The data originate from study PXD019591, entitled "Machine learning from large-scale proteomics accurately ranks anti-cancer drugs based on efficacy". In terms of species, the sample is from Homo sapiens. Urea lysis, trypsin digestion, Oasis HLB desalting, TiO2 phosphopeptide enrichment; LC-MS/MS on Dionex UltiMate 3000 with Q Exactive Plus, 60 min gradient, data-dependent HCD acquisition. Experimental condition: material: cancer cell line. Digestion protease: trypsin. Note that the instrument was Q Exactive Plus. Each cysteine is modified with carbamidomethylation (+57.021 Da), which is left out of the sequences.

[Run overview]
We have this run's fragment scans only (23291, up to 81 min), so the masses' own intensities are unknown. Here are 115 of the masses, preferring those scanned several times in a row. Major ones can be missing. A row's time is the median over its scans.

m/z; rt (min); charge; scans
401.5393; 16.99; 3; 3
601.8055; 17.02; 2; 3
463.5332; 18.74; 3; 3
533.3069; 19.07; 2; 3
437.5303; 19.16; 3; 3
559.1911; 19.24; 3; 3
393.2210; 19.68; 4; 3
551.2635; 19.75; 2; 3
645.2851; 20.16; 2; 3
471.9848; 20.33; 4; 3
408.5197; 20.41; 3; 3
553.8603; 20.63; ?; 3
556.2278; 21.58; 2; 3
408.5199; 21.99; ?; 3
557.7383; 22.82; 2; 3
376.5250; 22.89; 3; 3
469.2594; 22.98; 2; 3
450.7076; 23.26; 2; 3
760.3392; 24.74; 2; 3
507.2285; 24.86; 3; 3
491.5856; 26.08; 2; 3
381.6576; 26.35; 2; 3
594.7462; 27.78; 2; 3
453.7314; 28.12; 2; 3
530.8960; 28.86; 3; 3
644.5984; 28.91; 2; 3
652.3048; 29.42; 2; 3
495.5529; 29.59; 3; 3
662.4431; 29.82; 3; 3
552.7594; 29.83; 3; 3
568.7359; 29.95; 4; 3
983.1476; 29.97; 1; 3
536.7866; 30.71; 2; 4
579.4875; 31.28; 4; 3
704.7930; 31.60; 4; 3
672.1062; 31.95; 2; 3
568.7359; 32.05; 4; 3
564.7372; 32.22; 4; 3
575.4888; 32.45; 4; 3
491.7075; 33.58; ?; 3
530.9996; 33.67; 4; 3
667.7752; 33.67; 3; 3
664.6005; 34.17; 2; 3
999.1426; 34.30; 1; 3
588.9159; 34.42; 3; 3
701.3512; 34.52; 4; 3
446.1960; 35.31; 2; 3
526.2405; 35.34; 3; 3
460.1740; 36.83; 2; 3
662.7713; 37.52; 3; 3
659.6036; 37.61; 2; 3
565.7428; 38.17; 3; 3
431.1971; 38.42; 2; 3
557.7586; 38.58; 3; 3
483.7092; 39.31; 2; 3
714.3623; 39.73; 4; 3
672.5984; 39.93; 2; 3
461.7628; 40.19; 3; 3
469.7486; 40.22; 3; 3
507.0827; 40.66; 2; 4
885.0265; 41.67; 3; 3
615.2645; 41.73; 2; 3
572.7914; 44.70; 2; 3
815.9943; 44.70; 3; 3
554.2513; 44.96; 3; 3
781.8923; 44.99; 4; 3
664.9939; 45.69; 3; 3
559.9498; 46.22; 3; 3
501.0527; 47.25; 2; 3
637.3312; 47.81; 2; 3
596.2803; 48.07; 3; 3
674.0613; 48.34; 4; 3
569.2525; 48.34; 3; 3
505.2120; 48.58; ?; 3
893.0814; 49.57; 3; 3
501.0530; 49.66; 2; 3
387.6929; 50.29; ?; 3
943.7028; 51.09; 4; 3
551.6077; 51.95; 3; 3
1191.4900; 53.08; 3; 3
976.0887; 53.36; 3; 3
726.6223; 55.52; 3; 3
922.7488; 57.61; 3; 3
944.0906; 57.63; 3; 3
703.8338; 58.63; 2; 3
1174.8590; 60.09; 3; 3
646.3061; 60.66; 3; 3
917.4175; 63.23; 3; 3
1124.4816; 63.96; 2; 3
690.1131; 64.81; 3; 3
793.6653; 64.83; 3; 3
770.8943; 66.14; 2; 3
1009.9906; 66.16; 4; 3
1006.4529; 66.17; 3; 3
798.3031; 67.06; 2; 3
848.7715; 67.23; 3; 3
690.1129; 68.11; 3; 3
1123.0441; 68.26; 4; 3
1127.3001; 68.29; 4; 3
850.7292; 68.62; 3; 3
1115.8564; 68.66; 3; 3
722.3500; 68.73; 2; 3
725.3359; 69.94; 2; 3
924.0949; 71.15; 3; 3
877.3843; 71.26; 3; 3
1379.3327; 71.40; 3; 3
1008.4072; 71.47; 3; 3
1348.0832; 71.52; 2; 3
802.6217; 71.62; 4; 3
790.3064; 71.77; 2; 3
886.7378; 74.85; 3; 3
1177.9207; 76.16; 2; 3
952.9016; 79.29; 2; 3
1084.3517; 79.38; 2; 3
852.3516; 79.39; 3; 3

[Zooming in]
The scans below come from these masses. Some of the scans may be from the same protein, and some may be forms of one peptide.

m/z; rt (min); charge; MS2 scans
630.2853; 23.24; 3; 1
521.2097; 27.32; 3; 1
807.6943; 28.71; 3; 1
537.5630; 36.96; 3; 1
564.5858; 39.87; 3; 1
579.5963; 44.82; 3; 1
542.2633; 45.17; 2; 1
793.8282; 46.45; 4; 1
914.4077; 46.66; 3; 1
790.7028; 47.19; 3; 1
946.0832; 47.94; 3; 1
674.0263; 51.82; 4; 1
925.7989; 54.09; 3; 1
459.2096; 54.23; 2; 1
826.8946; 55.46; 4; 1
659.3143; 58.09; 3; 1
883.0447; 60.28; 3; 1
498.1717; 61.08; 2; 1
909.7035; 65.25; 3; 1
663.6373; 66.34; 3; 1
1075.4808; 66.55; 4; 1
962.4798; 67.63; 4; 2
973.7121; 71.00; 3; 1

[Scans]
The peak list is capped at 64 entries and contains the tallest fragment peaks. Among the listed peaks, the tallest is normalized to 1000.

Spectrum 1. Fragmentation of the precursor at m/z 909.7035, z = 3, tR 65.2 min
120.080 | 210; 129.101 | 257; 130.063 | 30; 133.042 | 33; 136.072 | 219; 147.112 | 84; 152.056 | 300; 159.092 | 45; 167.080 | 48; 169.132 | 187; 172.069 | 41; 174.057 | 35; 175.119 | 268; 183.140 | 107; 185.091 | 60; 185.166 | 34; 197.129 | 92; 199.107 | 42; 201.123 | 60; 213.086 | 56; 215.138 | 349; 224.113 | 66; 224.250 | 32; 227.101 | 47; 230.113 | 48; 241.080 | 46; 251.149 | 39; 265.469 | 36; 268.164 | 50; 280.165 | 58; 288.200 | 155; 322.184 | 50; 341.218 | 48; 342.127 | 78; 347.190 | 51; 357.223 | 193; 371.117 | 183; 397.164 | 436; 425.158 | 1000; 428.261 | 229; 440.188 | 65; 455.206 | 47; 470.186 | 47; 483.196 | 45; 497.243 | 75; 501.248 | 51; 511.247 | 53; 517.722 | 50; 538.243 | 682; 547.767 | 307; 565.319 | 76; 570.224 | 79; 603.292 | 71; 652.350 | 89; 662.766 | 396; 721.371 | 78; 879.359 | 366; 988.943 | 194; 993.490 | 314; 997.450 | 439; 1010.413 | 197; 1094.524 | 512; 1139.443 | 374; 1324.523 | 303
Peak assignments:
y(1) +R	175.119
y(2) +L	288.200
y(3) +S(ph)	455.206
b(1) +(ac)-M	174.057
b(3) +NH	425.158
b(3)^2	213.086
b(4) +L	538.243
b(7) +PED	879.359
b(7)^2	440.188
b(8) +M	1010.413
b(9) +E	1139.443
b(9)^2	570.224
b(11) +NA	1324.523
b(11)^2	662.766
y(3)-H3PO4	357.223
y(4)-H3PO4	428.261
y(5)-H3PO4	565.319
y(6)-H3PO4	652.350
y(9)-H3PO4^2	517.722
a(3)	397.164
internal-LT-H2O	197.129
internal-PE-CO	199.107
internal-LT	215.138
internal-PE	227.101
internal-HL	251.149
internal-PED	342.127
Peptide: (ac)-MNHLPEDMENALTGSQS(ph)SHAS(ph)LR
Estimated confidence: uncertain, 50%
Competing matches: (ac)-MNHLPEDMENALTGS(ph)QSSHAS(ph)LR (uncertain, 40%)
Source protein: STARD3 N-terminal-like protein (STARD3NL, O95772)

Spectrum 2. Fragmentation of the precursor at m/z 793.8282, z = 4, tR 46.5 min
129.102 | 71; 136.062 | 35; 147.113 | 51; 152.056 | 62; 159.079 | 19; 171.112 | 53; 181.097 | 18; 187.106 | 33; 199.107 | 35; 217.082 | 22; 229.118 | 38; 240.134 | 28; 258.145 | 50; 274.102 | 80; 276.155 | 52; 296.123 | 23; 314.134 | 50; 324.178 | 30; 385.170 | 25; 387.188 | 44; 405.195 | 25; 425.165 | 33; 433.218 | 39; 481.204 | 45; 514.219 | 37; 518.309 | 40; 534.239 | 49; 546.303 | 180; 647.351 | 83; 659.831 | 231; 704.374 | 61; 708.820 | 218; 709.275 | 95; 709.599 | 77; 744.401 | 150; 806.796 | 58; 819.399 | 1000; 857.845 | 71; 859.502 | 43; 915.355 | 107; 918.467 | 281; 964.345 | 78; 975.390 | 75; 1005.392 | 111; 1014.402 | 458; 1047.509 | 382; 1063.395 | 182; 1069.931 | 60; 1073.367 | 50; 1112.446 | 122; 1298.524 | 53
Peak assignments:
y(1) +K	147.113
y(2) +E	276.155
y(3) +E	405.195
y(4) +E	534.239
y(8)	1073.367
y(12)^2	806.796
y(15)^2 +DAE	964.345
y(17)^2 +PT	1063.395
b(3) +REF	433.218
b(4) +I	546.303
b(5) +T	647.351
b(5)^2	324.178
b(6) +G	704.374
b(7) +D	819.399
b(8) +V	918.467
b(9) +E	1047.509
y(1)-H2O	129.102
y(2)-H2O	258.145
y(3)-H2O	387.188
y(8)-H3PO4	975.390
y(9)-H3PO4	1112.446
y(10)-H3PO4	1298.524
y(14)-H3PO4^2	857.845
y(15)-H3PO4^2	915.355
y(17)-H3PO4^2	1014.402
a(4)	518.309
internal-PT-CO	171.112
internal-PT-H2O	181.097
internal-PT	199.107
internal-TD	217.082
internal-VE	229.118
internal-TGD	274.102
internal-PTD-H2O	296.123
internal-PTD	314.134
internal-PTDA	385.170
Peptide: REFITGDVEPTDAESEWHS(ph)ENEEEEK
Estimated confidence: secure, 99%
Source protein: Nucleosome assembly protein 1-like 4 (NAP1L4, Q99733)

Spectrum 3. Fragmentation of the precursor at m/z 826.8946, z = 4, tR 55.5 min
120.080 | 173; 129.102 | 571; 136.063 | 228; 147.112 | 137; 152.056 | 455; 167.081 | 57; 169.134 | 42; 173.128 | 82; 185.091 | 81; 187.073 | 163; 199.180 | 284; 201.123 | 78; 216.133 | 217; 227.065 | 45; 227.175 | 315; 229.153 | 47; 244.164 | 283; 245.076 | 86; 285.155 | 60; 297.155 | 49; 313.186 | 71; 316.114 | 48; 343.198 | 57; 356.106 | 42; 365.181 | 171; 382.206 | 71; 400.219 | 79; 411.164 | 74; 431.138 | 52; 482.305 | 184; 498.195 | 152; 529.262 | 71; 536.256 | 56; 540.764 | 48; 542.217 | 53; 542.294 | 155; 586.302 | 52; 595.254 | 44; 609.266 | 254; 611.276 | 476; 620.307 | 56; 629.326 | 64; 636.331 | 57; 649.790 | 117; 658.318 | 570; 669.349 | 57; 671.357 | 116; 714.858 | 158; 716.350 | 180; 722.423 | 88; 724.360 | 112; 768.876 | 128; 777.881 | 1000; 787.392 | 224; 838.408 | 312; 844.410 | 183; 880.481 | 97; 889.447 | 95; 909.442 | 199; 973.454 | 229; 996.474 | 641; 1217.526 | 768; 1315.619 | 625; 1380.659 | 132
Peak assignments:
y(1) +K	147.112
y(2) +P	244.164
y(3) +S(ph)	411.164
y(4) +S	498.195
y(5) +I	611.276
y(6) +I	724.360
y(7) +N	838.408
y(8) +A	909.442
y(9) +S	996.474
y(13)	1380.659
b(3) +KVD	343.198
b(5) +AQ	542.294
b(6) +S	629.326
b(7) +S	716.350
b(8) +A	787.392
b(9) +G	844.410
b(10) +E	973.454
b(12) +ED	1217.526
b(12)^2	609.266
y(1)-H2O	129.102
y(3)-H3PO4	313.186
y(4)-H3PO4	400.219
y(17)-H3PO4^2	889.447
b(13)-H2O^2	649.790
internal-PS-H2O	167.081
internal-LS-CO	173.128
internal-PS	185.091
internal-LL-CO	199.180
internal-LS	201.123
internal-SK	216.133
internal-ED-H2O	227.065
internal-LL	227.175
internal-ED	245.076
internal-GEE	316.114
internal-GEED	431.138
Peptide: KVDAQSSAGEEDVLLSKS(ph)PSSLSANIISS(ph)PK
Estimated confidence: uncertain, 60%
Competing matches: KVDAQSSAGEEDVLLS(ph)KSPSSLSANIISS(ph)PK (outside chance, 15%); KVDAQSSAGEEDVLLSKSPS(ph)SLSANIISS(ph)PK (outside chance, 10%); KVDAQSSAGEEDVLLSKSPSS(ph)LSANIISS(ph)PK (outside chance, 10%)
Source protein: Ubiquitin carboxyl-terminal hydrolase 32 (USP32, Q8NFA0)

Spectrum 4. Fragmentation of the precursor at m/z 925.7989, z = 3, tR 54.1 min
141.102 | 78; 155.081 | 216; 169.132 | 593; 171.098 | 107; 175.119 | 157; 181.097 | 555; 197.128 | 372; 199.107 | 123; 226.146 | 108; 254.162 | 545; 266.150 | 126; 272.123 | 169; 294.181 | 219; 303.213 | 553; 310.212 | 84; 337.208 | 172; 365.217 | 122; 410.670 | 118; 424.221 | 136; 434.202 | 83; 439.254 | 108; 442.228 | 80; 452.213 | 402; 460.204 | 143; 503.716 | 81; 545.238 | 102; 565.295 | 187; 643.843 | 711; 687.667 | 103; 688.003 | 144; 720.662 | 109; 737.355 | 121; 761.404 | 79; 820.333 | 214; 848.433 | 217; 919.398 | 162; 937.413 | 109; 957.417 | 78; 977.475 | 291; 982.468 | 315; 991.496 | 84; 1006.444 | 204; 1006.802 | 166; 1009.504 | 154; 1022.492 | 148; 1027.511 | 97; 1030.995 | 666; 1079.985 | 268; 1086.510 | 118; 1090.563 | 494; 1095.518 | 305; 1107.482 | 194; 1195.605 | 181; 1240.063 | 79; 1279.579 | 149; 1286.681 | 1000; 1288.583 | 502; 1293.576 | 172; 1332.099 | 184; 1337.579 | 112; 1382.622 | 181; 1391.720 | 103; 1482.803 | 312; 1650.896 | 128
Peak assignments:
y(7)	761.404
y(8) +S	848.433
y(9) +E	977.475
y(10) +I	1090.563
y(12) +PV	1286.681
y(12)^2	643.843
y(14) +PV	1482.803
y(16) +PA	1650.896
b(2) +RP	254.162
b(8)	937.413
b(12)	1293.576
b(7)-H2O	820.333
b(7)-H2O^2	410.670
b(8)-H2O	919.398
b(8)-H2O^2	460.204
b(9)-H2O	1006.444
b(9)-H2O^2	503.716
b(10)-H3PO4	1027.511
b(10)-H2O	1107.482
b(12)-H3PO4	1195.605
b(14)-H3PO4	1391.720
internal-PAP	266.150
internal-PVP	294.181
internal-PVI	310.212
internal-PAPV	365.217
internal-PVIE	439.254
Peptide: RPS(ph)TSQTVSTPAPVPVIESTEAIEAK
Estimated confidence: uncertain, 40%
Competing matches: RPSTS(ph)QTVSTPAPVPVIESTEAIEAK (outside chance, 30%); RPST(ph)SQTVSTPAPVPVIESTEAIEAK (outside chance, 15%)
Source protein: Nucleoprotein TPR (TPR, P12270)

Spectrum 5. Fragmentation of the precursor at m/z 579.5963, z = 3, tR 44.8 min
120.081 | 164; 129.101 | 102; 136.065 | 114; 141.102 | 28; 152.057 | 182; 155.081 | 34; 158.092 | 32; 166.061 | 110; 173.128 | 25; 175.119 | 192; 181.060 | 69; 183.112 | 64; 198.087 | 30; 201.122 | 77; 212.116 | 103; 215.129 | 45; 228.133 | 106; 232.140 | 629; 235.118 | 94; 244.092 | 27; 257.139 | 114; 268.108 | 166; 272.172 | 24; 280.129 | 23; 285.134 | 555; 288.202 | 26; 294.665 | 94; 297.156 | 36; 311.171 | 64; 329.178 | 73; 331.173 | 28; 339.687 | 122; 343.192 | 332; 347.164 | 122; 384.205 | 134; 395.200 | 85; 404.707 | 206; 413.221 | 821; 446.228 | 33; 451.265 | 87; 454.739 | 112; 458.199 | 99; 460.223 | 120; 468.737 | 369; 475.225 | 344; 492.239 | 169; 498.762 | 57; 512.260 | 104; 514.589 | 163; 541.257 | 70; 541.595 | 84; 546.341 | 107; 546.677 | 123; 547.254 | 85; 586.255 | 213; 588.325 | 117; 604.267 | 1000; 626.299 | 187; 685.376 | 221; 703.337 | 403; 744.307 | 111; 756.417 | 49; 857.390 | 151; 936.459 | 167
Peak assignments:
y(1) +R	175.119
y(2) +G	232.140
y(3) +D	347.164
y(4) +Q	475.225
y(5) +E	604.267
y(6) +V	703.337
b(2) +FH	285.134
b(3) +V	384.205
b(4) +Q	512.260
b(5) +N	626.299
y(1)-NH3	158.092
y(4)-NH3	458.199
y(5)-H2O	586.255
b(7)-H3PO4^2	404.707
b(8)-H3PO4	936.459
b(8)-H3PO4^2	468.737
a(2)	257.139
internal-VQ	228.133
internal-QD	244.092
immonium F	120.081
Peptide: FHVQNLS(ph)QVEQDGR
Estimated confidence: secure, 99%
Source protein: Beta-2 adrenergic receptor (ADRB2, P07550)

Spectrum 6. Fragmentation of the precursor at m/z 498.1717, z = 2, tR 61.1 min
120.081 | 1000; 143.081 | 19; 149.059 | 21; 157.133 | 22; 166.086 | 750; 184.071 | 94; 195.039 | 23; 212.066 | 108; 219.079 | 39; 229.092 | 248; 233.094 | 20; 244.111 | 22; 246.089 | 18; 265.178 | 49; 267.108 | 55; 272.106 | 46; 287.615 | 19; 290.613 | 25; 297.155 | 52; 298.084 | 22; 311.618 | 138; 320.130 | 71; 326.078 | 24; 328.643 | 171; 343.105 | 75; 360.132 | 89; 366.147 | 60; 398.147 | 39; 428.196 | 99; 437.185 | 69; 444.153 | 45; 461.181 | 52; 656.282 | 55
Peak assignments:
y(1) +F	166.086
b(2) +NN	229.092
b(3) +M	360.132
b(4) +T	461.181
y(3)-H3PO4	366.147
y(4)-H3PO4	437.185
b(2)-NH3	212.066
b(3)-NH3	343.105
b(4)-NH3	444.153
internal-MT	233.094
internal-NM	246.089
immonium F	120.081
Peptide: NNMTAS(ph)MF
Estimated confidence: secure, 99%
Source protein: Rab11 family-interacting protein 1 (RAB11FIP1, Q6WKZ4) (or a close relative)

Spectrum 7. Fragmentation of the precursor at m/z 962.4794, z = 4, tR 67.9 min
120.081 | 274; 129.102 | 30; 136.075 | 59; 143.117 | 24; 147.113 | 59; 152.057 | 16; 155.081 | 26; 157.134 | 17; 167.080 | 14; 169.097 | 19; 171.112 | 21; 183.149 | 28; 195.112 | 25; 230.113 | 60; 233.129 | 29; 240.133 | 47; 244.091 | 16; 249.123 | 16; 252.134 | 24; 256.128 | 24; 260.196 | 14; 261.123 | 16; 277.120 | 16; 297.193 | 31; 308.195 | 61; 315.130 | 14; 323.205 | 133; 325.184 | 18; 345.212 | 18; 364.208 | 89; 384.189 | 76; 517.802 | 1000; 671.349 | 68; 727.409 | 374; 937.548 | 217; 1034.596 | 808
Peak assignments:
y(1) +K	147.113
y(2) +L	260.196
y(8)	727.409
y(8)^2	364.208
y(10) +PL	937.548
y(11) +P	1034.596
y(11)^2	517.802
b(2) +FT	249.123
y(1)-H2O	129.102
internal-LG-CO	143.117
internal-PG	155.081
internal-LG	171.112
internal-PP	195.112
internal-QT	230.113
internal-FE	277.120
internal-PPL	308.195
internal-PPK	323.205
immonium F	120.081
Peptide: FTSSQTQS(ph)PTPPKPPSPSFELGLSSFPPLPGAAGNLK
Estimated confidence: outside chance, 15%
Competing matches: FTSSQTQSPTPPKPPS(ph)PSFELGLSSFPPLPGAAGNLK (outside chance, 15%); FTSSQTQSPT(ph)PPKPPSPSFELGLSSFPPLPGAAGNLK (outside chance, 5%)
Source protein: La-related protein 4B (LARP4B, Q92615), if the peptide is right

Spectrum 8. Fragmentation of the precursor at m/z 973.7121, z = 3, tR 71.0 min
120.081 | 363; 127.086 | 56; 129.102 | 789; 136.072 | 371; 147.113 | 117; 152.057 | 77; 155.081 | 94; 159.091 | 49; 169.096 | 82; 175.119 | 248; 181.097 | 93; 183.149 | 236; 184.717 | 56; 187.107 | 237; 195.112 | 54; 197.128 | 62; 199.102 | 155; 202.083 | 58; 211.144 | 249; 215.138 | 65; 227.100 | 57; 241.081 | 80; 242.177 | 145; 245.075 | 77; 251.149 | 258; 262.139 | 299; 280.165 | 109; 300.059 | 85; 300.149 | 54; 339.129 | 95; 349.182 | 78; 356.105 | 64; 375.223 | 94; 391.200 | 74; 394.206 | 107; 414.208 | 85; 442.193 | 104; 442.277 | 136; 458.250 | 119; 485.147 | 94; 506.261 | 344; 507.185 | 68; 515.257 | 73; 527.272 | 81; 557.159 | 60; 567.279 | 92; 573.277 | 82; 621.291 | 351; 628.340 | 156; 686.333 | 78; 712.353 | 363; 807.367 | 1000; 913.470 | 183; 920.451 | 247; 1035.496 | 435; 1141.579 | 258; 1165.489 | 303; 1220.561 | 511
Peak assignments:
y(1) +K	147.113
y(2) +D	262.139
y(3) +L	375.223
y(4) +M	506.261
y(5) +D	621.291
y(6) +W	807.367
y(7) +I	920.451
y(10) +GQD	1220.561
b(9)	1165.489
y(1)-H2O	129.102
immonium W	159.091
Peptide: LKEEEDEYET(ph)S(ph)GEGQDIWDMLDK
Estimated confidence: favoured, 65%
Competing matches: LKEEEDEY(ph)ETS(ph)GEGQDIWDMLDK (outside chance, 15%); LKEEEDEY(ph)ET(ph)SGEGQDIWDMLDK (outside chance, 10%)
Source protein: Tyrosyl-DNA phosphodiesterase 1 (TDP1, Q9NUW8)

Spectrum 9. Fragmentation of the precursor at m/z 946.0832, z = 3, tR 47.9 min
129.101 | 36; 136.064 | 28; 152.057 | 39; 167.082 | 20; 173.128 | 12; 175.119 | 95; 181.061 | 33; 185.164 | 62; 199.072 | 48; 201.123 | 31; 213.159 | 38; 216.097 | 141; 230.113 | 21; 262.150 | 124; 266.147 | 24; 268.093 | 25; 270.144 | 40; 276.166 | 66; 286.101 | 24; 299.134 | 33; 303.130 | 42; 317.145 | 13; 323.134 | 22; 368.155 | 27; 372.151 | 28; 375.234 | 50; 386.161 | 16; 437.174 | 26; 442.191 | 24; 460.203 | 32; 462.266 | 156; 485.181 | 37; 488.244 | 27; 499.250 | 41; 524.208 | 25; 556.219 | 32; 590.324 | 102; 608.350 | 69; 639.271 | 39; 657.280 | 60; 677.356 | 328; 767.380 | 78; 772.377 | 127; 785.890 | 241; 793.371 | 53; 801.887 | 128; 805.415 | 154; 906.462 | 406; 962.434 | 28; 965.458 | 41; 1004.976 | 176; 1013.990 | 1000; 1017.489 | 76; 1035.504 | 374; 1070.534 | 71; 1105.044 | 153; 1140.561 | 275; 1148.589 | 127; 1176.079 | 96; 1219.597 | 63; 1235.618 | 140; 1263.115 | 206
Peak assignments:
y(1) +R	175.119
y(2) +S	262.150
y(3) +L	375.234
y(4) +S	462.266
y(5) +Q	590.324
y(6) +S	677.356
y(7) +Q	805.415
y(8) +T	906.462
y(9) +E	1035.504
y(10) +L	1148.589
y(11) +S	1235.618
y(14)^2 +PSN	767.380
b(2) +SQ	216.097
b(3) +S	303.130
b(10)	962.434
y(9)-H2O	1017.489
y(15)-H3PO4^2	801.887
b(2)-NH3	199.072
b(3)-NH3	286.101
b(4)-H2O	372.151
b(7)-H2O	657.280
internal-SL-CO	173.128
internal-SL	201.123
internal-TQ	230.113
internal-PSN	299.134
internal-TQS	317.145
internal-PSNSL	499.250
Peptide: SQSSEGVSSLSSS(ph)PSNSLETQSQSLSR
Estimated confidence: probable, 90%
Source protein: Ubiquitin conjugation factor E4 B (UBE4B, O95155)

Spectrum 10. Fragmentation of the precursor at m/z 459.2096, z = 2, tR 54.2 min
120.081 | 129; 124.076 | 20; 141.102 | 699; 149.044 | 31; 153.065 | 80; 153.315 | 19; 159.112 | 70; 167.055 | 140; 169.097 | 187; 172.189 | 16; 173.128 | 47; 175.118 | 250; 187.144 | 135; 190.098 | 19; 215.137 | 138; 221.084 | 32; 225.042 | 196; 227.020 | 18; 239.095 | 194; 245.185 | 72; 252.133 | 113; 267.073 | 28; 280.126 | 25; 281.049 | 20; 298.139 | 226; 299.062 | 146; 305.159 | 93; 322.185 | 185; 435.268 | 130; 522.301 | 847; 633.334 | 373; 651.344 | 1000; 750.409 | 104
Peak assignments:
y(1) +R	175.118
y(2) +F	322.185
y(3) +L	435.268
y(4) +S	522.301
y(5) +E	651.344
y(6) +V	750.409
b(2) +S(ph)V	267.073
y(2)-NH3	305.159
y(5)-H2O	633.334
b(2)-H3PO4	169.097
b(3)-H3PO4	298.139
immonium F	120.081
Peptide: S(ph)VESLFR
Estimated confidence: secure, 99%
Source protein: Golgin subfamily A member 4 (GOLGA4, Q13439)

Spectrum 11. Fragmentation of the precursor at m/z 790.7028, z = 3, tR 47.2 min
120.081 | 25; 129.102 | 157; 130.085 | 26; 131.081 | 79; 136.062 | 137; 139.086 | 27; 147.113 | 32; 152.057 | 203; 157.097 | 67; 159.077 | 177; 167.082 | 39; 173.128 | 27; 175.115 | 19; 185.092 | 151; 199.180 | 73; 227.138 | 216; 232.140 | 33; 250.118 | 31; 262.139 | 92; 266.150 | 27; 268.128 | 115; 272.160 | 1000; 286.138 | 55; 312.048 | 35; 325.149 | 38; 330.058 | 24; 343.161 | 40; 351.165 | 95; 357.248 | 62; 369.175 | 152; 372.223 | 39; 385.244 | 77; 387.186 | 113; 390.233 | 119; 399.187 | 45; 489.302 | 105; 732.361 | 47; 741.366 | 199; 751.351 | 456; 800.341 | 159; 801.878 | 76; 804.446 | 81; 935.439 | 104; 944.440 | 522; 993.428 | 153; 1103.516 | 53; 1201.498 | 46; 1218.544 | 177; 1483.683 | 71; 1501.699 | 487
Peak assignments:
y(1) +K	147.113
y(2) +D	262.139
y(3) +K	390.233
y(4) +V	489.302
y(7) +ESV	804.446
y(10) +S(ph)DD	1201.498
y(14)^2	800.341
y(18)^2	993.428
b(2) +SA	159.077
b(3) +I	272.160
b(4) +I	385.244
y(1)-H2O	129.102
y(1)-NH3	130.085
y(3)-H2O	372.223
y(10)-H3PO4	1103.516
y(11)-H3PO4	1218.544
y(14)-H3PO4	1501.699
y(14)-H3PO4^2	751.351
y(15)-H3PO4^2	801.878
y(18)-H3PO4^2	944.440
a(2)	131.081
a(4)	357.248
internal-PS-CO	157.097
internal-PS-H2O	167.082
internal-PS	185.092
internal-PST-H2O	268.128
internal-PST	286.138
internal-PSTT	387.186
internal-PSVD	399.187
Peptide: SAIIPSTTPSVDS(ph)DDESVVKDK
Estimated confidence: probable, 90%
Competing matches: SAIIPSTTPSVDSDDES(ph)VVKDK (outside chance, 5%)
Source protein: Rab11 family-interacting protein 1 (RAB11FIP1, Q6WKZ4)

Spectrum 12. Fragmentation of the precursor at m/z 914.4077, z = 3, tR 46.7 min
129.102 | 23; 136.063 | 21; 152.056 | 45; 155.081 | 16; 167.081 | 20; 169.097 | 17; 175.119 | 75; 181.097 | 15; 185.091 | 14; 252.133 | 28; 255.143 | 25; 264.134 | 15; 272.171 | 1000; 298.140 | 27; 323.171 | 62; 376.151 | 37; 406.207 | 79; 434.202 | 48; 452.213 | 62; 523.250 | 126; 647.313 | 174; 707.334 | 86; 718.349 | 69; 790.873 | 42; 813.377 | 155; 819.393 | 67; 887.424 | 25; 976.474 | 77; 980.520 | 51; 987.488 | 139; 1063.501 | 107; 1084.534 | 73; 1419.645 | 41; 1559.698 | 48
Peak assignments:
y(1) +R	175.119
y(2) +P	272.171
y(5) +PYD	647.313
y(6) +A	718.349
y(7) +T	819.393
y(9) +PA	987.488
y(10) +P	1084.534
b(2) +PG	155.081
b(3) +P	252.133
b(4) +A	323.171
b(5) +E	452.213
b(6) +A	523.250
b(8) +PS	707.334
b(11) +PTA	976.474
b(12) +S	1063.501
b(16)	1419.645
y(2)-NH3	255.143
y(16)-H3PO4^2	790.873
b(5)-H2O	434.202
b(10)-H2O	887.424
b(18)-H3PO4	1559.698
internal-PS-H2O	167.081
internal-PA	169.097
internal-PS	185.091
internal-PAE	298.140
internal-PYD	376.151
Peptide: PGPAEAPSPTASPSGDAS(ph)PPATAPYDPR
Estimated confidence: probable, 95%
Source protein: Zinc finger CCCH domain-containing protein 4 (ZC3H4, Q9UPT8)

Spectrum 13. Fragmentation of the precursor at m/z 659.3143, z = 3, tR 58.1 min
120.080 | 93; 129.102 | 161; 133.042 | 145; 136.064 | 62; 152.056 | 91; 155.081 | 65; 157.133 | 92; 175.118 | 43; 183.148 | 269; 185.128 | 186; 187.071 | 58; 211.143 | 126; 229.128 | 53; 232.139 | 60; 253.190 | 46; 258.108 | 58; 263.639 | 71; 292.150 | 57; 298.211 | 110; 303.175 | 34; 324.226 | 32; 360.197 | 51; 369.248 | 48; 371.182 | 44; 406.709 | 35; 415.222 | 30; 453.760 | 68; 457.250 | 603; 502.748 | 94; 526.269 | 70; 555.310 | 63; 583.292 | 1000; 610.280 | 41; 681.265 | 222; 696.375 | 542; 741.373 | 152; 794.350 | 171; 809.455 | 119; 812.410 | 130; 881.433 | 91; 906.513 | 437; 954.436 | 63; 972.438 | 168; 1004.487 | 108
Peak assignments:
y(1) +R	175.118
y(2) +G	232.139
y(3) +A	303.175
y(4) +G	360.197
y(5) +P	457.250
y(5)^2	229.128
y(7) +GS(ph)	681.265
y(8) +L	794.350
y(10) +PL	1004.487
y(10)^2	502.748
b(2) +LA	185.128
b(3) +L	298.211
b(4) +A	369.248
b(6) +GE	555.310
b(8) +GE	741.373
b(9) +A	812.410
b(10) +C	972.438
y(6)-H3PO4	526.269
y(6)-H3PO4^2	263.639
y(7)-H3PO4	583.292
y(7)-H3PO4^2	292.150
y(8)-H3PO4	696.375
y(9)-H3PO4	809.455
y(10)-H3PO4	906.513
y(10)-H3PO4^2	453.760
b(10)-H2O	954.436
a(2)	157.133
internal-PG	155.081
internal-PL-CO	183.148
internal-GE	187.071
internal-PL	211.143
internal-AGE	258.108
internal-PLL	324.226
immonium C(cam)	133.042
Peptide: LALAGEGEACPLLGS(ph)PGAGR
Estimated confidence: secure, 99%
Source protein: Interleukin-17 receptor A (IL17RA, Q96F46)

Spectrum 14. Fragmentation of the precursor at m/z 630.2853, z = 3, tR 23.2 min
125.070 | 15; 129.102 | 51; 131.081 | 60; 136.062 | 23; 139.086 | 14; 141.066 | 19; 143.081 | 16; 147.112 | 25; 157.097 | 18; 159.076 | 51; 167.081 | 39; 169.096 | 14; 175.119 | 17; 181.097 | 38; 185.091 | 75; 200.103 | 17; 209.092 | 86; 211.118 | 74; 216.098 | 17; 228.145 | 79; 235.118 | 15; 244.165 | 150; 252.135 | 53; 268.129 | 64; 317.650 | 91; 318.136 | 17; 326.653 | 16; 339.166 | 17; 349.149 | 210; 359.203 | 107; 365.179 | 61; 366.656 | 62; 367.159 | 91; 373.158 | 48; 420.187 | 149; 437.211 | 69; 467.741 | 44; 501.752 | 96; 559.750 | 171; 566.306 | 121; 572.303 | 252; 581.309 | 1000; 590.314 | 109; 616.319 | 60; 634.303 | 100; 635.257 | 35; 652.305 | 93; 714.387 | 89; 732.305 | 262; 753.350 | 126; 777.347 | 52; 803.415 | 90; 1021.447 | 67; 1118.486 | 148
Peak assignments:
y(1) +K	147.112
y(2) +P	244.165
y(5) +HSS(ph)	635.257
y(5)^2	318.136
y(6) +P	732.305
y(6)^2	366.656
y(9) +STT	1021.447
y(10) +P	1118.486
y(10)^2	559.750
y(1)-H2O	129.102
y(3)-H3PO4^2	157.097
b(2)-NH3	209.092
b(4)-NH3	367.159
b(5)-H2O	437.211
b(7)-H2O	652.305
b(8)-H2O	753.350
Peptide: QPASAQSTPSTTPHSS(ph)PK
Estimated confidence: favoured, 80%
Competing matches: QPASAQSTPSTTPHS(ph)SPK (outside chance, 10%)
Source protein: Putative monooxygenase p33MONOX (KIAA1191, Q96A73)

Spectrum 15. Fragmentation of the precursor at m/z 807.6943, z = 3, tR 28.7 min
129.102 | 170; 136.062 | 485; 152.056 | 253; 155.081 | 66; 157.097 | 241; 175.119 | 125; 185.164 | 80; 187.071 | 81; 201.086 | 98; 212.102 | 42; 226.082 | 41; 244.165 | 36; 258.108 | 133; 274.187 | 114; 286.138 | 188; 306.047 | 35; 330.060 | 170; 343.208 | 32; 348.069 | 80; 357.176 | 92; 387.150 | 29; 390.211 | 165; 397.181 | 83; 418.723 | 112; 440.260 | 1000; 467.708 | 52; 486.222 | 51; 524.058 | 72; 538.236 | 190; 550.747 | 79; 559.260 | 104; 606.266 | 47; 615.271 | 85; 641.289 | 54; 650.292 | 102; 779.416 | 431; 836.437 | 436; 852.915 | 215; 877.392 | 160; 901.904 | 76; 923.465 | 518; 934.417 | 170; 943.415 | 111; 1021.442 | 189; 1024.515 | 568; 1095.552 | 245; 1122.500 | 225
Peak assignments:
y(1) +R	175.119
y(2) +V	274.187
y(4) +PS(ph)	538.236
y(7) +PNQ	877.392
y(8) +G	934.417
y(8)^2	467.708
y(9) +S	1021.442
y(10) +T	1122.500
b(2) +VG	157.097
b(3) +E	286.138
b(4) +A	357.176
b(5) +E	486.222
b(10)^2	550.747
b(12)^2 +QA	650.292
y(3)-H3PO4	343.208
y(4)-H3PO4	440.260
y(7)-H3PO4	779.416
y(7)-H3PO4^2	390.211
y(8)-H3PO4	836.437
y(8)-H3PO4^2	418.723
y(9)-H3PO4	923.465
y(10)-H3PO4	1024.515
y(11)-H3PO4	1095.552
y(16)-H2O^2	901.904
b(11)-NH3^2	606.266
b(12)-H2O^2	641.289
a(2)	129.102
internal-GP	155.081
internal-GE	187.071
internal-EA	201.086
internal-PN	212.102
internal-GEA	258.108
internal-GEAE	387.150
internal-GPNQ	397.181
Peptide: VGEAEDKENQQATSGPNQPS(ph)VR
Estimated confidence: secure, 99%
Source protein: Y-box-binding protein 3 (YBX3, P16989)

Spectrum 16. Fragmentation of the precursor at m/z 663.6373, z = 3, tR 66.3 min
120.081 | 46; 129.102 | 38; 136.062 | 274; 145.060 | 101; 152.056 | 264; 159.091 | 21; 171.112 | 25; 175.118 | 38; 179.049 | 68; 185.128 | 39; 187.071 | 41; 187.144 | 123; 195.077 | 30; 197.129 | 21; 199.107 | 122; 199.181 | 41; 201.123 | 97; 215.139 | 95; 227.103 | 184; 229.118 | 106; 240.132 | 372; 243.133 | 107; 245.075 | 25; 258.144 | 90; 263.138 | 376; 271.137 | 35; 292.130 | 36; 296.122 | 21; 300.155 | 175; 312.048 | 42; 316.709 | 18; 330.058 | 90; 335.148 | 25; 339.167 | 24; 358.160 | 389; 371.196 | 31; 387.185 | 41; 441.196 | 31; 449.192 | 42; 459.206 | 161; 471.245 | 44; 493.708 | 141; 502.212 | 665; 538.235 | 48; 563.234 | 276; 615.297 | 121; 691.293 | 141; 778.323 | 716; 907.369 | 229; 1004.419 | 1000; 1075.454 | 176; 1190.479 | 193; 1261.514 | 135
Peak assignments:
y(1) +R	175.118
y(2) +C	335.148
y(3) +N	449.192
y(4) +N	563.234
y(5) +Q	691.293
y(6) +S	778.323
y(7) +E	907.369
y(8) +P	1004.419
y(9) +A	1075.454
y(9)^2	538.235
y(10) +D	1190.479
y(11) +A	1261.514
b(1) +(carb)-T	145.060
b(2) +L	258.144
b(3) +E	387.185
b(4) +D	502.212
b(5) +I	615.297
y(8)-H2O^2	493.708
b(2)-H2O	240.132
internal-LA	185.128
internal-AD	187.071
internal-PE-CO	199.107
internal-DI-CO	201.123
internal-LE-CO	215.139
internal-PE	227.103
internal-DI	229.118
internal-LE	243.133
internal-ED	245.075
internal-LAD	300.155
internal-LED	358.160
internal-LEDI	471.245
Peptide: (carb)-TLEDILADAPESQNNCR
Estimated confidence: probable, 90%
Source protein: Stimulator of interferon genes protein (STING1, Q86WV6)

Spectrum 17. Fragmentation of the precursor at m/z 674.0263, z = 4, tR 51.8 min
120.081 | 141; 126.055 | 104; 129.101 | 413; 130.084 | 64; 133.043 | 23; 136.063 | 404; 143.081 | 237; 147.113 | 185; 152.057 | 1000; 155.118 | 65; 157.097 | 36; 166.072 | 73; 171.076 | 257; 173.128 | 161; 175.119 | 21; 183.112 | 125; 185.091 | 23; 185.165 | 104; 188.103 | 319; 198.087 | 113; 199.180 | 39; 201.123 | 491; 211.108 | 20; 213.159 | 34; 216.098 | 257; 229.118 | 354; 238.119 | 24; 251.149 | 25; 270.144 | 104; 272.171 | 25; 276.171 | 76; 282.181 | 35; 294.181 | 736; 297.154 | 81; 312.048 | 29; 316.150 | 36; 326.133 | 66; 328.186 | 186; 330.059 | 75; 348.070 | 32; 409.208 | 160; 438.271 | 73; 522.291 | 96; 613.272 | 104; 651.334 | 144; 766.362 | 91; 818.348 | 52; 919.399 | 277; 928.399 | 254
Peak assignments:
y(1) +K	147.113
y(2) +F	294.181
y(3) +D	409.208
y(4) +I	522.291
y(5) +E	651.334
y(6) +D	766.362
b(2) +NT	216.098
y(1)-H2O	129.101
y(1)-NH3	130.084
y(2)-H2O	276.171
b(2)-H2O	198.087
b(3)-H2O	297.154
a(2)	188.103
internal-TVD	316.150
internal-VDL	328.186
immonium F	120.081
immonium C(cam)	133.043
Peptide: NTVDLVTTCHIHS(ph)S(ph)SDDEIDFK
Estimated confidence: outside chance, 15%
Competing matches: NTVDLVTTCHIHS(ph)SS(ph)DDEIDFK (outside chance, 15%); NTVDLVTTCHIHSS(ph)S(ph)DDEIDFK (outside chance, 10%); NTVDLVT(ph)TCHIHSS(ph)SDDEIDFK (outside chance, 10%)
Source protein: Serine/threonine-protein phosphatase 6 regulatory subunit 3 (PPP6R3, Q5H9R7), if the peptide is right

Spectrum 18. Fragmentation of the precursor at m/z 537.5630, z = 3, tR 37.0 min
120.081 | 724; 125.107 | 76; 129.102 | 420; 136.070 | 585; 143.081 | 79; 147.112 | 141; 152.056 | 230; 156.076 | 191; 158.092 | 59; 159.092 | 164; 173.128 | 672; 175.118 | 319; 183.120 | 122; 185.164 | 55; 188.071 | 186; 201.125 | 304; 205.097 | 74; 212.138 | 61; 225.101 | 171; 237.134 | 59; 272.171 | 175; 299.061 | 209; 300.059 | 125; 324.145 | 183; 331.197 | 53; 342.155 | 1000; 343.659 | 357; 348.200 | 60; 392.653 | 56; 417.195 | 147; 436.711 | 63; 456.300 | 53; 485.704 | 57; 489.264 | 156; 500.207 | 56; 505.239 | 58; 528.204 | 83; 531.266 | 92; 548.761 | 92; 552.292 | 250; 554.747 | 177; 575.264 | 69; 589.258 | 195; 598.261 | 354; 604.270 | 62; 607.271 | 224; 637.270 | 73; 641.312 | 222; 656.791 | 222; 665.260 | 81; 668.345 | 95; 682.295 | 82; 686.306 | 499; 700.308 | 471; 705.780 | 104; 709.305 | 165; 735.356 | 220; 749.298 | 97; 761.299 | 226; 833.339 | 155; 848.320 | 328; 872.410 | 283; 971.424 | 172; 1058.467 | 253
Peak assignments:
y(1) +W	205.097
y(2) +H	342.155
y(4) +PI	552.292
y(7) +GGS(ph)	833.339
y(8)^2 +H	485.704
y(12)^2	705.780
y(13)^2 +S	749.298
b(2) +LS	201.125
b(4) +SE	417.195
y(2)-H2O	324.145
y(7)-H3PO4	735.356
y(8)-H3PO4	872.410
y(8)-H3PO4^2	436.711
y(9)-H3PO4^2	505.239
y(10)-H3PO4^2	548.761
y(12)-H3PO4^2	656.791
y(13)-H3PO4^2	700.308
b(11)-H3PO4	1058.467
a(2)	173.128
internal-PIH	348.200
immonium W	159.092
Peptide: LSSESHHGGS(ph)PIHW
Estimated confidence: secure, 99%
Source protein: YTH domain-containing protein 1 (YTHDC1, Q96MU7)

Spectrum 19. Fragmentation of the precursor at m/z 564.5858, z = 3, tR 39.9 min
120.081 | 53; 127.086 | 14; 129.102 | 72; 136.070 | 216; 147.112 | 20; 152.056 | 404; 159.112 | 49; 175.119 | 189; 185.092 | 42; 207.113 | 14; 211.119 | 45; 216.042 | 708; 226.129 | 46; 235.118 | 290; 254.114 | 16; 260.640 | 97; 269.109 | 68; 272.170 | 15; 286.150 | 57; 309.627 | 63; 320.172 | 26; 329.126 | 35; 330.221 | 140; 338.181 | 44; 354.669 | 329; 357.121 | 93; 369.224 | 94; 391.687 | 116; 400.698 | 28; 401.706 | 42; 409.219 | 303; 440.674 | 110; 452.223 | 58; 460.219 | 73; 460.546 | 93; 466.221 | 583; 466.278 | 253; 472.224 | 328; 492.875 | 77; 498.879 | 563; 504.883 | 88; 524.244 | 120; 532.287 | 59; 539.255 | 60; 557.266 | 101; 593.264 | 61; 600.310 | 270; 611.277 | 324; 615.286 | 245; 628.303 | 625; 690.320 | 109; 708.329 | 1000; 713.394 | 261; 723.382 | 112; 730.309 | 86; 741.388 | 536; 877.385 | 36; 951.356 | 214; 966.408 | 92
Peak assignments:
y(1) +R	175.119
y(3) +SF	409.219
y(4) +D	524.244
y(5) +S	611.277
y(6) +P	708.329
y(6)^2	354.669
y(7) +Y(ph)	951.356
b(2) +ER	286.150
b(5) +PSS	557.266
b(6) +A	628.303
b(7) +I	741.388
y(4)-NH3^2	254.114
y(5)-H2O	593.264
y(6)-H2O	690.320
b(4)-H2O	452.223
b(5)-H2O	539.255
b(7)-H2O	723.382
b(8)-H2O	966.408
a(6)	600.310
a(7)	713.394
internal-PS	185.092
internal-IY(ph)-CO	329.126
internal-IY(ph)	357.121
immonium F	120.081
immonium Y(ph)	216.042
Peptide: ERPSSAIY(ph)PSDSFR
Estimated confidence: secure, 99%
Source protein: Rho guanine nucleotide exchange factor 2 (ARHGEF2, Q92974)

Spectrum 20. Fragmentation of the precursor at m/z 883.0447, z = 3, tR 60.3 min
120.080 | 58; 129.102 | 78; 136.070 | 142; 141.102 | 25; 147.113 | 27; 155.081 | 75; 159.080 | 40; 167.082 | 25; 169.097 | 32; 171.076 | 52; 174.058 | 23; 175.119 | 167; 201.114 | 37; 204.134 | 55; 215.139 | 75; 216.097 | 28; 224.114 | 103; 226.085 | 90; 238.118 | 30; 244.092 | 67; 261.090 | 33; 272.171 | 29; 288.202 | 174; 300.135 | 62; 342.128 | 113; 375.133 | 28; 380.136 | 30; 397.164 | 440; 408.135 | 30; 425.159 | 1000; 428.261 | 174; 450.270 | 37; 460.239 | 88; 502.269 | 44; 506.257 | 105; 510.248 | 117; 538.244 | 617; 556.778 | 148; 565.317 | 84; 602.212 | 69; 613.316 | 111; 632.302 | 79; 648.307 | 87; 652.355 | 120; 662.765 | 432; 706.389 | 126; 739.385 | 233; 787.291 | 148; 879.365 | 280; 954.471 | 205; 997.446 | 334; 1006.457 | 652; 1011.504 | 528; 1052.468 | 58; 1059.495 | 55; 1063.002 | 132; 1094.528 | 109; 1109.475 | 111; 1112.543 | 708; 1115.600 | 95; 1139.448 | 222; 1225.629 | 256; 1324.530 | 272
Peak assignments:
y(1) +R	175.119
y(2) +L	288.202
y(10)	1109.475
b(1) +(ac)-M	174.058
b(3) +NH	425.159
b(4) +L	538.244
b(7) +PED	879.365
b(9) +ME	1139.448
b(11) +NA	1324.530
b(11)^2	662.765
y(4)-H3PO4	428.261
y(5)-H3PO4	565.317
y(6)-H3PO4	652.355
y(7)-H3PO4	739.385
y(9)-H3PO4	954.471
y(10)-H3PO4	1011.504
y(10)-H3PO4^2	506.257
y(11)-H3PO4	1112.543
y(11)-H3PO4^2	556.778
y(12)-H3PO4	1225.629
y(12)-H3PO4^2	613.316
y(19)-H3PO4^2	1006.457
y(20)-H3PO4^2	1063.002
b(3)-NH3	408.135
a(3)	397.164
a(4)	510.248
internal-LT	215.139
internal-SQ	216.097
internal-EN	244.092
internal-ME	261.090
internal-PED	342.128
internal-MEN	375.133
internal-PEDME	602.212
Peptide: (ac)-MNHLPEDMENALTGSQSSHAS(ph)LR
Estimated confidence: secure, 98%
Source protein: STARD3 N-terminal-like protein (STARD3NL, O95772)

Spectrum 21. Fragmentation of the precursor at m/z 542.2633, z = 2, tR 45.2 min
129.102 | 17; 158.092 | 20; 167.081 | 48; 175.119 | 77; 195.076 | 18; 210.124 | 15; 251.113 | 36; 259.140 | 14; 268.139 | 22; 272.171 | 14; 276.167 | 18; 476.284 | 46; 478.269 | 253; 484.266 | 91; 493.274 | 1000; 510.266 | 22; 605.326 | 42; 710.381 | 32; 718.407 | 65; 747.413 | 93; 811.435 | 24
Peak assignments:
y(1) +R	175.119
y(2) +T	276.167
y(4) +SL	476.284
y(5) +E	605.326
y(6) +I	718.407
y(1)-NH3	158.092
y(2)-NH3	259.140
b(2)-H3PO4	268.139
b(4)-H3PO4	510.266
b(6)-H3PO4	710.381
b(7)-H3PO4	811.435
p-H3PO4^2	493.274
Peptide: (ac)-S(ph)RIESLTR
Estimated confidence: secure, 99%
Source protein: Rho guanine nucleotide exchange factor 2 (ARHGEF2, Q92974)

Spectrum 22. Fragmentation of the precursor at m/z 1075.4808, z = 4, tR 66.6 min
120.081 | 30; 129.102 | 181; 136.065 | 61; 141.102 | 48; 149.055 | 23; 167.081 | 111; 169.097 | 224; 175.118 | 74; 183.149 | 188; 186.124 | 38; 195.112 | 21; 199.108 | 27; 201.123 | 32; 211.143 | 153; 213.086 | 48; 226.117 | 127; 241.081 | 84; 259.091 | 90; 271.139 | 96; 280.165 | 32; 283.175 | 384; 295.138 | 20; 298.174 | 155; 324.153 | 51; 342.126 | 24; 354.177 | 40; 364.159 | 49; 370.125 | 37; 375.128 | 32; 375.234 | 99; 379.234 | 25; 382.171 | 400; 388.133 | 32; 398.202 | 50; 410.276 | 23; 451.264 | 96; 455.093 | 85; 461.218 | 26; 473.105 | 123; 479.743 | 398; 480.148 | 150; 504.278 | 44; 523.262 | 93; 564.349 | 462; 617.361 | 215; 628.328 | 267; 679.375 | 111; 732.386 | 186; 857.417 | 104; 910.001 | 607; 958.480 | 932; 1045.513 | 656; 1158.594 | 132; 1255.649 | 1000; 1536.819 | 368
Peak assignments:
y(1) +R	175.118
y(3) +SL	375.234
y(4) +E	504.278
y(5) +L	617.361
y(6) +D	732.386
y(8) +PE	958.480
y(8)^2	479.743
y(9) +S	1045.513
y(9)^2	523.262
y(10) +L	1158.594
y(11) +P	1255.649
y(11)^2	628.328
y(14) +PAL	1536.819
y(17)^2 +PGK	910.001
b(4)	480.148
b(4)-H3PO4	382.171
internal-PA-CO	141.102
internal-PA	169.097
internal-LP-CO	183.149
internal-GK	186.124
internal-PP	195.112
internal-LS	201.123
internal-LP	211.143
internal-DP	213.086
internal-PQ	226.117
internal-EE-H2O	241.081
internal-EE	259.091
internal-PLS-H2O	280.165
internal-PGK	283.175
internal-PLS	298.174
internal-PPE	324.153
internal-PED	342.126
internal-EEE-H2O	370.125
internal-PALP	379.234
internal-EEE	388.133
internal-DPGK	398.202
internal-KPAL	410.276
internal-PGKPA	451.264
internal-PGKPAL	564.349
Peptide: SS(ph)PQPPEGLTEMEEEEEEEQDPGKPALPLSPEDLESLR
Estimated confidence: favoured, 70%
Competing matches: S(ph)SPQPPEGLTEMEEEEEEEQDPGKPALPLSPEDLESLR (outside chance, 20%)
Source protein: Interleukin-17 receptor A (IL17RA, Q96F46)

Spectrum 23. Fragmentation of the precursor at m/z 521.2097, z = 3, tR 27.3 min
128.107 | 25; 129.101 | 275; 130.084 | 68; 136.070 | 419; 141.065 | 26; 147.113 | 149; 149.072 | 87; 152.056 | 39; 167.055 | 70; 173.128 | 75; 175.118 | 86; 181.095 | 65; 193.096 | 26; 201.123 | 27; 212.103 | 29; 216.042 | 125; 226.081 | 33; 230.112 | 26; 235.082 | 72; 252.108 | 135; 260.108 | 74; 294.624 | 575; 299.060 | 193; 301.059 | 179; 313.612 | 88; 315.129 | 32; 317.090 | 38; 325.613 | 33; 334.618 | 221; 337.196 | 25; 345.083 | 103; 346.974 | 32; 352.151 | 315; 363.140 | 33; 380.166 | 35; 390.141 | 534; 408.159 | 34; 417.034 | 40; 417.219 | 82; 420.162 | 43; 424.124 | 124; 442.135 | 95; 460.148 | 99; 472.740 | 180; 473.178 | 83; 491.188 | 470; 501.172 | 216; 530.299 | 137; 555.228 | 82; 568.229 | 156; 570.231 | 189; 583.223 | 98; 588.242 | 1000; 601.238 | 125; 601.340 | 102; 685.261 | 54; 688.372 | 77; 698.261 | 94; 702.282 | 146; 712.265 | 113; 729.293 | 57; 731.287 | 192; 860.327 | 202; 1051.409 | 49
Peak assignments:
y(1) +K	147.113
y(2) +Y(ph)	390.141
y(3) +T	491.188
y(4) +P	588.242
y(4)^2	294.624
y(5) +N	702.282
y(8) +GYE	1051.409
b(2) +MQ	260.108
b(5) +NHG	568.229
b(6) +Y	731.287
b(7) +E	860.327
y(1)-H2O	129.101
y(1)-NH3	130.084
y(3)-H2O	473.178
y(4)-H2O	570.231
y(5)-NH3	685.261
internal-NP	212.103
internal-NH	252.108
internal-TY(ph)-CO	317.090
internal-TY(ph)	345.083
internal-QNH	380.166
internal-PTY(ph)-H2O	424.124
internal-PTY(ph)	442.135
immonium Y(ph)	216.042
Peptide: MQNHGYENPTY(ph)K
Estimated confidence: secure, 99%
Source protein: Amyloid beta precursor like protein 2 (APLP2, Q06481)

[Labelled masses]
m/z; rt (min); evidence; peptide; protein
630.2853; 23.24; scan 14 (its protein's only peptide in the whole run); QPASAQSTPSTTPHSS(ph)PK (site uncertain); KIAA1191 (rests on one peptide)
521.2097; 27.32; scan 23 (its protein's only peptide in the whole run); MQNHGYENPTY(ph)K; APLP2 (rests on one peptide)
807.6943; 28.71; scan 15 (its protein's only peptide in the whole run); VGEAEDKENQQATSGPNQPS(ph)VR; YBX3 (rests on one peptide)
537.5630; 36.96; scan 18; LSSESHHGGS(ph)PIHW; YTHDC1
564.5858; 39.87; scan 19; ERPSSAIY(ph)PSDSFR; ARHGEF2
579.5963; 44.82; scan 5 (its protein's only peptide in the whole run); FHVQNLS(ph)QVEQDGR; ADRB2 (rests on one peptide)
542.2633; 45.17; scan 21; (ac)-S(ph)RIESLTR; ARHGEF2
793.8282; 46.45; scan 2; REFITGDVEPTDAESEWHS(ph)ENEEEEK; NAP1L4
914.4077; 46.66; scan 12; PGPAEAPSPTASPSGDAS(ph)PPATAPYDPR; ZC3H4
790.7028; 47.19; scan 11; SAIIPSTTPSVDS(ph)DDESVVKDK (site uncertain); RAB11FIP1
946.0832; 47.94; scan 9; SQSSEGVSSLSSS(ph)PSNSLETQSQSLSR; UBE4B
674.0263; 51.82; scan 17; NTVDLVTTCHIHS(ph)S(ph)SDDEIDFK (only a guess); PPP6R3, if the peptide is right
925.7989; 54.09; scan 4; RPS(ph)TSQTVSTPAPVPVIESTEAIEAK (site uncertain); TPR
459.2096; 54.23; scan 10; S(ph)VESLFR; GOLGA4
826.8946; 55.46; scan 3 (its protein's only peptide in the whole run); KVDAQSSAGEEDVLLSKS(ph)PSSLSANIISS(ph)PK (site uncertain); USP32 (rests on one peptide)
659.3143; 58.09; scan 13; LALAGEGEACPLLGS(ph)PGAGR; IL17RA
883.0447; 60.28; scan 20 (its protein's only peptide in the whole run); (ac)-MNHLPEDMENALTGSQSSHAS(ph)LR; STARD3NL (rests on one peptide)
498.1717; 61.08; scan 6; NNMTAS(ph)MF; RAB11FIP1 (or a close relative)
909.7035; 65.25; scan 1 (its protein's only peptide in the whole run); (ac)-MNHLPEDMENALTGSQS(ph)SHAS(ph)LR (site uncertain); STARD3NL (rests on one peptide)
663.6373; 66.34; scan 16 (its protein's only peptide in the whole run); (carb)-TLEDILADAPESQNNCR; STING1 (rests on one peptide)
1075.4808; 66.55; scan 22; SS(ph)PQPPEGLTEMEEEEEEEQDPGKPALPLSPEDLESLR (site uncertain); IL17RA
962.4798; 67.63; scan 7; FTSSQTQS(ph)PTPPKPPSPSFELGLSSFPPLPGAAGNLK (only a guess); LARP4B, if the peptide is right
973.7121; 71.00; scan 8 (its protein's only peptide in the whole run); LKEEEDEYET(ph)S(ph)GEGQDIWDMLDK (site uncertain); TDP1 (rests on one peptide)

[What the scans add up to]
- Scans 6 and 11: 2 peptides of Rab11 family-interacting protein 1 (RAB11FIP1, Q6WKZ4). These scans cover residues 151-158 and 190-211 of its 1283 residues. 1 of the peptides could also come from a close relative.
- Scans 13 and 22: 2 peptides of Interleukin-17 receptor A (IL17RA, Q96F46). These scans cover residues 694-713 and 800-837 of its 866 residues.
- Scans 19 and 21: 2 peptides of Rho guanine nucleotide exchange factor 2 (ARHGEF2, Q92974). These scans cover residues 2-9 and 118-131 of its 986 residues.